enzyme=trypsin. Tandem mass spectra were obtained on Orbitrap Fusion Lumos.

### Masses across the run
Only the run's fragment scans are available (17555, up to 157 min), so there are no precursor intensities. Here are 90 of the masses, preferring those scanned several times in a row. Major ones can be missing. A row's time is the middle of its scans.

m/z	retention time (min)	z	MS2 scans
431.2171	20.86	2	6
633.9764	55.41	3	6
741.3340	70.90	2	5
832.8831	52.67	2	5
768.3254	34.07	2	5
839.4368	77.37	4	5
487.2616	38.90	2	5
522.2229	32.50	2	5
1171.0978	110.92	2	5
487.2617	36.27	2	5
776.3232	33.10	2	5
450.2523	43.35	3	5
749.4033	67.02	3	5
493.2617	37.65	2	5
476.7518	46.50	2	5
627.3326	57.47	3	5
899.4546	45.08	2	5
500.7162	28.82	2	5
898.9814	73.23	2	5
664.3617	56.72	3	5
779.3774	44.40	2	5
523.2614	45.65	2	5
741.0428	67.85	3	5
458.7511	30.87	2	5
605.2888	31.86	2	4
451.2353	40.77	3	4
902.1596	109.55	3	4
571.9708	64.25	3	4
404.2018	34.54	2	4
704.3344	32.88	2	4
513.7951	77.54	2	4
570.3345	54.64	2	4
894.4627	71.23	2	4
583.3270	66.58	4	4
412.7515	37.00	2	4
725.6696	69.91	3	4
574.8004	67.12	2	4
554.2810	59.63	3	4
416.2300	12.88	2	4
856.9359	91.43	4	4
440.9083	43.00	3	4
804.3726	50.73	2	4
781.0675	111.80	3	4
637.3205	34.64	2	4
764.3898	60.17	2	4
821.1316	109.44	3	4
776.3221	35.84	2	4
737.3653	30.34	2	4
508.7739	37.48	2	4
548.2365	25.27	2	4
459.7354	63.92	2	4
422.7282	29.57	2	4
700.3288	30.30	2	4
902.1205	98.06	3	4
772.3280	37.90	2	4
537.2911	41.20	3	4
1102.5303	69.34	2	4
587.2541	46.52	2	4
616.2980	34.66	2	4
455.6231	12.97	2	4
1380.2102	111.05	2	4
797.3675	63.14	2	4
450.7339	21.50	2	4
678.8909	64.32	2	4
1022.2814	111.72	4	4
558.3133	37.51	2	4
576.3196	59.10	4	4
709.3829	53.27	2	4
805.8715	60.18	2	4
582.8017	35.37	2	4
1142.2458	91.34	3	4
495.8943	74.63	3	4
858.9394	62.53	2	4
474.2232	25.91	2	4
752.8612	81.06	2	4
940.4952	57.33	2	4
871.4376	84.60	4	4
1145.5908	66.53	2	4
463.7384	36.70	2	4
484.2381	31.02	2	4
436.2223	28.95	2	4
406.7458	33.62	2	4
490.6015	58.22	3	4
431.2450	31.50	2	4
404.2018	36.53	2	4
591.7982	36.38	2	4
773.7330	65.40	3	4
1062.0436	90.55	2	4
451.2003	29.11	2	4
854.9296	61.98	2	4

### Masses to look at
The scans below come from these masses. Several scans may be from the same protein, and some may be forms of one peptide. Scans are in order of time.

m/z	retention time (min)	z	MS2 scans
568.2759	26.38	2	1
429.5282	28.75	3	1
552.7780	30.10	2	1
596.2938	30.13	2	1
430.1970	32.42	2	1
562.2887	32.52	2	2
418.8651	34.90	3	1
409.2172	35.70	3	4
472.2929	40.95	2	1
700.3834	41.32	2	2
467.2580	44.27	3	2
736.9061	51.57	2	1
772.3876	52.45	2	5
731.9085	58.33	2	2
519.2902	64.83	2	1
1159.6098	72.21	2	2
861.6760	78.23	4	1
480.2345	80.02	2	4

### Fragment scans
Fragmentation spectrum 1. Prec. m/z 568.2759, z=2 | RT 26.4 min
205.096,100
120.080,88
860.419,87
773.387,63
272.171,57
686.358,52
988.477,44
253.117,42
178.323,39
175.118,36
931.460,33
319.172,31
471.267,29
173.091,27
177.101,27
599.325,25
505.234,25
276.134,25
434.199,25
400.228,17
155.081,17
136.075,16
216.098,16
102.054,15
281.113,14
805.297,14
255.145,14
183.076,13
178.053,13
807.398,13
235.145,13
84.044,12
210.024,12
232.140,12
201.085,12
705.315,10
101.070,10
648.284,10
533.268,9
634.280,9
Fragment matches: 84.04 = imm Q-NH3; 101.07 = imm Q; 120.08 = imm F; 175.12 = y1; 177.10 = a2; 205.10 = b2; 216.10 = int. SQ; 255.15 = y2-NH3; 272.17 = y2; 276.13 = b3; 400.23 = y3; 471.27 = y4; 599.33 = y5; 686.36 = y6; 773.39 = y7; 860.42 = y8; 931.46 = y9; 988.48 = y10
Top candidate: FGASSSQAQPR
Assignment confidence: 99%

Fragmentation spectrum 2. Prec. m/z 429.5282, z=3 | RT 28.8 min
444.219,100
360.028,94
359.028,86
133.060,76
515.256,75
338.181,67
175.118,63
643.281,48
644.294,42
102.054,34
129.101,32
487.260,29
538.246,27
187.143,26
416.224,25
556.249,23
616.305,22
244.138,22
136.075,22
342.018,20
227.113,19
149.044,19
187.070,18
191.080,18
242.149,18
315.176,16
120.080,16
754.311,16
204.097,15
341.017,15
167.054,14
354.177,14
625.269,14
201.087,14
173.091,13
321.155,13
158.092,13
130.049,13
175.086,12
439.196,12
Fragment matches: 102.05 = imm E; 136.08 = imm Y; 158.09 = b3++; 173.09 = int. AE-CO; 175.12 = y1; 201.09 = int. AE; 227.11 = b2-NH3; 244.14 = b2; 315.18 = b3; 321.16 = y2-NH3; 338.18 = y2; 416.22 = a4; 444.22 = b4; 487.26 = a5; 515.26 = b5; 556.25 = y3; 616.31 = a6; 625.27 = y4-H2O; 643.28 = y4; 644.29 = b6; 754.31 = y5-H2O
Top candidate: SRAEAESW(diox)YR
Assignment confidence: 90%

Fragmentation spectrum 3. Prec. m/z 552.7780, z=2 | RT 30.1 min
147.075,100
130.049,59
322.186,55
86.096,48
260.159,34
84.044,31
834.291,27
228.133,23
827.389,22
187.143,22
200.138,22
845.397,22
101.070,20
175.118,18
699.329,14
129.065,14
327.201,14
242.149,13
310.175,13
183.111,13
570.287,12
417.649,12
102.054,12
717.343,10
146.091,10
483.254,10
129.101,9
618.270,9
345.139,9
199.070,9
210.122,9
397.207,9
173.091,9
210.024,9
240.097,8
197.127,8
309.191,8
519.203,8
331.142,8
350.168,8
Fragment matches: 84.04 = imm E-H2O; 86.10 = imm L/I; 101.07 = a1; 102.05 = imm E; 129.07 = y1-H2O; 130.05 = y1-NH3; 147.08 = y1; 200.14 = a2; 210.12 = b2-H2O; 228.13 = b2; 242.15 = y2-H2O; 260.16 = y2; 309.19 = b3-H2O; 310.18 = b3-NH3; 327.20 = b3; 345.14 = int. SEQ; 397.21 = b4-NH3; 483.25 = b5-H2O; 570.29 = b6-H2O; 699.33 = b7-H2O; 717.34 = b7; 827.39 = b8-H2O; 845.40 = b8
Top candidate: QVVSSSEQLQ
Assignment confidence: 99%

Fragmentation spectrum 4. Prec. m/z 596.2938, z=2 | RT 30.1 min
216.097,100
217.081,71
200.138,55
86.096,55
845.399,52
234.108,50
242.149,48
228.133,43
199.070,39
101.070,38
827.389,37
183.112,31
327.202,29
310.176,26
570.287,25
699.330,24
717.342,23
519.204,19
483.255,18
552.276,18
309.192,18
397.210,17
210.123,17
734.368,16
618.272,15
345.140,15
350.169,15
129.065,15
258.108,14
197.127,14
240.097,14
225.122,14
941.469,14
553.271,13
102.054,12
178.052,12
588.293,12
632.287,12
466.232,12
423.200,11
Against scan 3, the neutral mass is about 87.03 Da heavier. The peaks in common include scan 3's b2, b3, b7 and b8. Moved by the same mass: that scan's y1 to 234.11 (y2 here).
Fragment matches: 86.10 = imm L/I; 101.07 = a1; 102.05 = imm E; 200.14 = a2; 210.12 = b2-H2O; 216.10 = y2-H2O; 217.08 = y2-NH3; 228.13 = b2; 234.11 = y2; 240.10 = int. EQ-H2O; 242.15 = int. QL; 258.11 = int. EQ; 309.19 = b3-H2O; 310.18 = b3-NH3; 327.20 = b3; 345.14 = int. SEQ; 397.21 = b4-NH3; 483.26 = b5-H2O; 570.29 = b6-H2O; 588.29 = b6; 699.33 = b7-H2O; 717.34 = b7; 827.39 = b8-H2O; 845.40 = b8
Top candidate: QVVSSSEQLQS
Assignment confidence: 99%

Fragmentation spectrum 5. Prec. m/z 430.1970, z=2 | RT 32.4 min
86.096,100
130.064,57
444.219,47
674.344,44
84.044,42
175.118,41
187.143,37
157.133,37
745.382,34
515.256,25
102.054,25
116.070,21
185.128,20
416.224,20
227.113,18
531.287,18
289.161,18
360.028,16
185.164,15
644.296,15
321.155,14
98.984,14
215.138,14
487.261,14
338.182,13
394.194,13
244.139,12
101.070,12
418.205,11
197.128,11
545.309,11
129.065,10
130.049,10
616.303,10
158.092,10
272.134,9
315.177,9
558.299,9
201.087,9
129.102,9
Fragment matches: 84.04 = imm E-H2O; 101.07 = a1; 102.05 = imm E; 158.09 = y1-NH3; 175.12 = y1; 272.13 = y2-NH3; 289.16 = y2; 487.26 = y4; 616.30 = y5
Top candidate: QDEPTNR
Assignment confidence: 75%

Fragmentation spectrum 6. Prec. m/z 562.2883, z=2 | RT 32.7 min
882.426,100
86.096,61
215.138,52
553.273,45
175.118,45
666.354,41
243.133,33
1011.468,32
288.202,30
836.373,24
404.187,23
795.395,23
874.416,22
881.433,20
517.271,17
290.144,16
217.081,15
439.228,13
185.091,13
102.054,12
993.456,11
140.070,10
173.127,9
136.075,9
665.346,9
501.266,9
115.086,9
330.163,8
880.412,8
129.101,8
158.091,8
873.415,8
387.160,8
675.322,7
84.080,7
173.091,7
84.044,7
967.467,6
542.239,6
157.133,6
Fragment matches: 84.04 = imm E-H2O; 84.08 = imm K-NH3; 86.10 = imm L/I; 102.05 = imm E; 158.09 = y1-NH3; 175.12 = y1; 185.09 = b2-H2O; 288.20 = y2; 517.27 = b5; 836.37 = b8
Top candidate: TTKEGFGDLR
Assignment confidence: 90%

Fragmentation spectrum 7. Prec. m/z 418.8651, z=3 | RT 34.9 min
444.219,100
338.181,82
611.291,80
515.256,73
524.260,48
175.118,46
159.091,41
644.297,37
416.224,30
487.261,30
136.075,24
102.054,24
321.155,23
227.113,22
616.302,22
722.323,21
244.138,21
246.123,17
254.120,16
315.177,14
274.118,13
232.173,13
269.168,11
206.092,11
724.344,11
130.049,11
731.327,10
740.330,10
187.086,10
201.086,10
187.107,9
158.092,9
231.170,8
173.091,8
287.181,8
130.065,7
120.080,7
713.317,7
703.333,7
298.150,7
Relative to scan 2, the neutral mass is about 31.99 Da lighter. Recurring here: that scan's b2, b3, b3++, b4, b5, b6, y1 and y2. Moved by the same mass: scan 2's y3 to 524.26, y4 to 611.29.
Fragment matches: 102.05 = imm E; 136.08 = imm Y; 158.09 = b3++; 159.09 = imm W; 173.09 = int. AE-CO; 175.12 = y1; 201.09 = int. AE; 227.11 = b2-NH3; 244.14 = b2; 246.12 = int. SW-CO; 254.12 = y3-NH3++; 274.12 = int. SW; 287.18 = a3; 298.15 = b3-NH3; 315.18 = b3; 321.16 = y2-NH3; 338.18 = y2; 416.22 = a4; 444.22 = b4; 487.26 = a5; 515.26 = b5; 524.26 = y3; 611.29 = y4; 616.30 = a6; 644.30 = b6; 703.33 = a7; 713.32 = b7-H2O; 722.32 = y5-H2O; 731.33 = b7; 740.33 = y5
Top candidate: SRAEAESWYR
Assignment confidence: 99%

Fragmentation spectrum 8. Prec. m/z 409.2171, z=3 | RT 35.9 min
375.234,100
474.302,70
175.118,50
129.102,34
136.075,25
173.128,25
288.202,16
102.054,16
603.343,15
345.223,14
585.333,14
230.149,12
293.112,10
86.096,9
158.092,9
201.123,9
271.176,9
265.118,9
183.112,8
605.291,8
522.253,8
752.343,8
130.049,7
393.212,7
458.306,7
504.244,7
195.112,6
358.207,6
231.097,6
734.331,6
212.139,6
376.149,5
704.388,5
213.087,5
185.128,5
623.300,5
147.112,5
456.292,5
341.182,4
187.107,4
Fragment matches: 86.10 = imm L/I; 102.05 = imm E; 136.08 = imm Y; 158.09 = y1-NH3; 173.13 = int. SL-CO; 175.12 = y1; 183.11 = int. SL-H2O; 187.11 = int. VS; 201.12 = int. SL; 212.14 = b2-H2O; 213.09 = int. ET-H2O; 230.15 = b2; 231.10 = int. ET; 265.12 = int. YE-CO; 271.18 = y2-NH3; 288.20 = y2; 293.11 = int. YE; 358.21 = y3-NH3; 375.23 = y3; 393.21 = b3; 456.29 = y4-H2O; 474.30 = y4; 504.24 = b4-H2O; 522.25 = b4; 585.33 = y5-H2O; 603.34 = y5; 605.29 = b5-H2O; 623.30 = b5; 704.39 = y6; 734.33 = b6-H2O; 752.34 = b6
Top candidate: TKYETEVSLR
Assignment confidence: 98%

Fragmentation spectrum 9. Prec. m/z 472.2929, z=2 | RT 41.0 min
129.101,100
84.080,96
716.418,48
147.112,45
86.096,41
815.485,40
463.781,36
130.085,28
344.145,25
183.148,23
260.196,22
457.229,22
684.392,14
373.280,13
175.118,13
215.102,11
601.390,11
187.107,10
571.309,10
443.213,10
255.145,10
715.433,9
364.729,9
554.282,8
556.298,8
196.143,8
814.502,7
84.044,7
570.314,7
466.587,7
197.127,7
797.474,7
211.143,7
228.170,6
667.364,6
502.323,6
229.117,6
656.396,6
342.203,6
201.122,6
Fragment matches: 84.04 = imm E-H2O; 84.08 = imm K-NH3; 86.10 = imm L/I; 129.10 = y1-H2O; 130.09 = y1-NH3; 147.11 = y1; 260.20 = y2; 373.28 = y3; 443.21 = int. EALE; 463.78 = precursor-NH3++; 502.32 = y4; 554.28 = b5-NH3; 571.31 = b5; 656.40 = a6; 667.36 = b6-NH3; 684.39 = b6; 797.47 = b7; 815.49 = y7
Top candidate: KEALELLK
Assignment confidence: 70%
Close rivals: KAIEELLK [30%]

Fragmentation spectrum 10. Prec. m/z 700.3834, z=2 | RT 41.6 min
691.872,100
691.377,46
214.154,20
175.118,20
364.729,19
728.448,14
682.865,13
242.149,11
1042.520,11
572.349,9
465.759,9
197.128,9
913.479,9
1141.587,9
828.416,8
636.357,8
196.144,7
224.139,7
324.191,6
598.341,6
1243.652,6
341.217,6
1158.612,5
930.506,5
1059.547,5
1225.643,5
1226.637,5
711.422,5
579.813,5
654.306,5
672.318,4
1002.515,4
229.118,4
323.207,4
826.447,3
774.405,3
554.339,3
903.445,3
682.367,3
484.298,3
Fragment matches: 175.12 = y1; 214.15 = a2; 224.14 = b2-H2O; 229.12 = int. VE; 242.15 = b2; 323.21 = b3-H2O; 324.19 = b3-NH3; 341.22 = b3; 364.73 = y6++; 465.76 = y8++; 484.30 = y4-NH3; 579.81 = y10++; 598.34 = y5-NH3; 636.36 = y11++; 654.31 = b6-H2O; 672.32 = b6; 691.38 = precursor-H2O++; 691.87 = precursor-NH3++; 711.42 = y6-NH3; 728.45 = y6; 826.45 = y7-NH3; 913.48 = y8-NH3; 930.51 = y8; 1042.52 = y9-NH3; 1059.55 = y9; 1141.59 = y10-NH3; 1158.61 = y10; 1225.64 = b11; 1226.64 = b11 iso1
Top candidate: QLVESDINGLRR
Assignment confidence: 80%
Close rivals: QLVESDLNGLRR [20%]

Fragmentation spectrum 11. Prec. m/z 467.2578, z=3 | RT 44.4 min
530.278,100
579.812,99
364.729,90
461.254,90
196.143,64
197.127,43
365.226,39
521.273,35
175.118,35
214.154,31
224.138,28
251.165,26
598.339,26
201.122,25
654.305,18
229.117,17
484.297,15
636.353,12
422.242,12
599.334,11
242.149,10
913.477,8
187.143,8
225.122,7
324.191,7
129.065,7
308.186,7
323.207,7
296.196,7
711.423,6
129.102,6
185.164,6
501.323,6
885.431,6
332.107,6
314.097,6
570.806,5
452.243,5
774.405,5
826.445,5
Fragment matches: 175.12 = y1; 201.12 = int. VE-CO; 214.15 = a2; 224.14 = b2-H2O; 225.12 = b2-NH3; 229.12 = int. VE; 242.15 = b2; 251.17 = y4++; 308.19 = y5++; 314.10 = int. ESD-H2O; 323.21 = b3-H2O; 324.19 = b3-NH3; 332.11 = int. ESD; 364.73 = y6++; 422.24 = y7++; 461.25 = precursor-H2O+++; 484.30 = y4-NH3; 501.32 = y4; 521.27 = y9-H2O++; 530.28 = y9++; 570.81 = y10-H2O++; 579.81 = y10++; 598.34 = y5-NH3; 636.35 = y11++; 654.31 = b6-H2O; 711.42 = y6-NH3; 826.45 = y7-NH3; 913.48 = y8-NH3
Top candidate: QLVESDINGLRR
Assignment confidence: 80%
Close rivals: QLVESDLNGLRR [20%]

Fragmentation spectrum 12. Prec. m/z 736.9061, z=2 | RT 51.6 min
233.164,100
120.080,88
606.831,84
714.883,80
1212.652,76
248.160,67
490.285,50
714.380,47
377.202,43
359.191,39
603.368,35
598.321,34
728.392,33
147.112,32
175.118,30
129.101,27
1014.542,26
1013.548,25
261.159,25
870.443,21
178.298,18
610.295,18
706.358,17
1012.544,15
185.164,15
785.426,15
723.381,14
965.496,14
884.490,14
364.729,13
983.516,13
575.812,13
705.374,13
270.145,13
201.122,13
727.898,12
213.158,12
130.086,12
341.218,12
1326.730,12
Fragment matches: 120.08 = imm F; 129.10 = y1-H2O; 130.09 = y1-NH3; 147.11 = y1; 233.16 = a2; 248.16 = y2; 261.16 = b2; 359.19 = y3-H2O; 377.20 = y3; 490.29 = y4; 598.32 = y10-NH3++; 603.37 = y5; 606.83 = y10++; 610.30 = b5-H2O; 727.90 = precursor-H2O++; 728.39 = precursor-NH3++; 870.44 = b7; 1212.65 = y10
Top candidate: FLE(-h2o)QQNKLLETK
Assignment confidence: 85%

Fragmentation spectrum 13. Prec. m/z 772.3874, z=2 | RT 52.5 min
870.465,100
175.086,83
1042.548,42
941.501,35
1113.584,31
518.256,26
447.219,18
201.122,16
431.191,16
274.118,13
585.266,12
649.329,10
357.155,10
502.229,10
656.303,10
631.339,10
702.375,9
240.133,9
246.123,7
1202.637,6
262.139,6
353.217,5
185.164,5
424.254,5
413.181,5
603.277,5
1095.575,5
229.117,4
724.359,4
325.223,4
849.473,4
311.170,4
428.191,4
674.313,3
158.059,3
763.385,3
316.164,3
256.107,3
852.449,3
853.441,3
Fragment matches: 201.12 = b2; 763.39 = precursor-H2O++; 1042.55 = y8; 1095.58 = y9-H2O; 1113.58 = y9
Top candidate: ISETAQQKNFSYK
Assignment confidence: 30%

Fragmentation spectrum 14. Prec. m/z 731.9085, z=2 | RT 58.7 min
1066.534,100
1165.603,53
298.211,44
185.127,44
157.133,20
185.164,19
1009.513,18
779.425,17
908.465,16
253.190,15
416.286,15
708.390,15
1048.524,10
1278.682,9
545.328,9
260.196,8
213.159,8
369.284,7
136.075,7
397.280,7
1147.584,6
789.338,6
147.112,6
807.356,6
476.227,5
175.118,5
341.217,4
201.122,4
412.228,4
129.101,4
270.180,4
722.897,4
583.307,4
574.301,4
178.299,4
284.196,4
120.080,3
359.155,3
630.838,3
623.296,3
Fragment matches: no assignments
Top candidate: unknown

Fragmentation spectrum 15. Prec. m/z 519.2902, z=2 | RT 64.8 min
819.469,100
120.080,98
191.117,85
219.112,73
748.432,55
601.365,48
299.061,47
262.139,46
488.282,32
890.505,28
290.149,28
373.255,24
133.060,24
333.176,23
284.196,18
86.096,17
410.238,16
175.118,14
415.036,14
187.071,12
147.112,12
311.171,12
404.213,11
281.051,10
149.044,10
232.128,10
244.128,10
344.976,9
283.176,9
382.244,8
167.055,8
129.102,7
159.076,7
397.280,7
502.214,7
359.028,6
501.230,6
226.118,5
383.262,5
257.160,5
Fragment matches: 86.10 = imm L/I; 120.08 = imm F; 175.12 = y1; 290.15 = y2; 488.28 = b4; 601.37 = b5; 748.43 = b6; 890.51 = y7
Top candidate: FLQVLFDR
Assignment confidence: 95%

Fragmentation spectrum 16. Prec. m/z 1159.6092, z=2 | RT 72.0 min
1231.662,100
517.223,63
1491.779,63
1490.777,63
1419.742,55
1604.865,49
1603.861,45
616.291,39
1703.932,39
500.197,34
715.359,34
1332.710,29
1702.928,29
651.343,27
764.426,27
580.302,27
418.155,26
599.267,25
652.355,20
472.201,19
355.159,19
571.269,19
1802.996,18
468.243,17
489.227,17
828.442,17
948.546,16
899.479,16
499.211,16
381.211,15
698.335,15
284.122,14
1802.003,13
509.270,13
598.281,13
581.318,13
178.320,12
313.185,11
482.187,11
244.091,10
Fragment matches: 284.12 = b3-NH3; 598.28 = b6-H2O; 599.27 = b6-NH3; 616.29 = b6; 651.34 = b12-NH3++; 698.34 = b7-NH3; 715.36 = b7; 828.44 = b8; 1490.78 = y12; 1491.78 = y12 iso1; 1603.86 = y13; 1604.87 = y13 iso1; 1702.93 = y14; 1703.93 = y14 iso1
Top candidate: GKDSVEVLMVLFAFM(diox)LVYPK
Assignment confidence: 20%
Close rivals: GKDSEVVLM(diox)VLFAFMLVYPK [10%]

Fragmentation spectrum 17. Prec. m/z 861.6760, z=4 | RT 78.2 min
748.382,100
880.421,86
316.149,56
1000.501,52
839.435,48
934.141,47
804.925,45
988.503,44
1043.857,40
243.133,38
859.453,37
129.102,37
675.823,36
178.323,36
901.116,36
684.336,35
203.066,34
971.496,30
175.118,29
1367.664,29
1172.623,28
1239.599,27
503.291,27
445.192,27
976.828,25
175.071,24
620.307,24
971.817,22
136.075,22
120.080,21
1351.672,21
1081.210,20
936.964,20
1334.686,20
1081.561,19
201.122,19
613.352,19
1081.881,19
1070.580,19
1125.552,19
Fragment matches: 175.07 = a2; 175.12 = y1; 201.12 = int. SL; 203.07 = b2; 243.13 = int. LE; 316.15 = b3; 445.19 = b4; 503.29 = y4; 620.31 = y10++; 675.82 = y11-NH3++; 684.34 = y11++; 748.38 = y12++; 804.93 = y13++; 859.45 = y7; 880.42 = y14++; 901.12 = y22+++; 934.14 = y23+++; 936.96 = y15++; 976.83 = y24+++; 988.50 = y8; 1000.50 = y25+++; 1081.21 = y27+++; 1125.55 = y9; 1239.60 = y10; 1367.66 = y11
Top candidate: SDLEAQVESLKEELLC(triox)LKQNHEQEVNTLR
Assignment confidence: 90%

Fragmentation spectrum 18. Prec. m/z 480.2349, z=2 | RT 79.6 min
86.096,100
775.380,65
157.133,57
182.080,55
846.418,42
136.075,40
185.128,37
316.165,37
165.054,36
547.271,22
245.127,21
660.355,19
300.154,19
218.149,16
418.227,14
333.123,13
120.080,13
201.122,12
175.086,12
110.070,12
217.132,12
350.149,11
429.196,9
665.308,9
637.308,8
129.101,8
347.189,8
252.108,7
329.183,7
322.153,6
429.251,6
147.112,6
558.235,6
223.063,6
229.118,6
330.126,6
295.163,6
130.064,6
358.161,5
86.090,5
Fragment matches: 86.10 = imm L/I; 120.08 = imm F; 136.08 = imm Y; 182.08 = y1; 295.16 = y2; 316.17 = int. PFA; 322.15 = a2; 350.15 = b2; 429.20 = b3-H2O; 429.25 = int. PFAL; 665.31 = b5
Top candidate: YWPFALY
Assignment confidence: 90%
Likely co-fragmented peptide: LADIEAEAK, charge 2, m/z 480.25; its peaks: 147.11 = y1; 185.13 = b2; 218.15 = y2; 300.15 = b3; 418.23 = y4; 547.27 = y5; 660.36 = y6; 775.38 = y7; 846.42 = y8

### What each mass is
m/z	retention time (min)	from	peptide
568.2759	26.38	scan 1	FGASSSQAQPR
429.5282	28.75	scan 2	SRAEAESW(diox)YR
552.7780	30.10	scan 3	QVVSSSEQLQ
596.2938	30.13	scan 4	QVVSSSEQLQS
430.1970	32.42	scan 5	QDEPTNR (uncertain)
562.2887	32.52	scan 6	TTKEGFGDLR
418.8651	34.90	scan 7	SRAEAESWYR
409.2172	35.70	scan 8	TKYETEVSLR
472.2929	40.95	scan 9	KEALELLK (uncertain)
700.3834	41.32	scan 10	QLVESDINGLRR (I or L uncertain)
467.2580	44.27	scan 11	QLVESDINGLRR (I or L uncertain)
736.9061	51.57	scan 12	FLE(-h2o)QQNKLLETK
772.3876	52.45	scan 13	ISETAQQKNFSYK (only a guess)
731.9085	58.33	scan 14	unassigned
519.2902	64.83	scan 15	FLQVLFDR
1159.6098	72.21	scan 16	GKDSVEVLMVLFAFM(diox)LVYPK (only a guess)
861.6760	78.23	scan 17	SDLEAQVESLKEELLC(triox)LKQNHEQEVNTLR
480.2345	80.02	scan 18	YWPFALY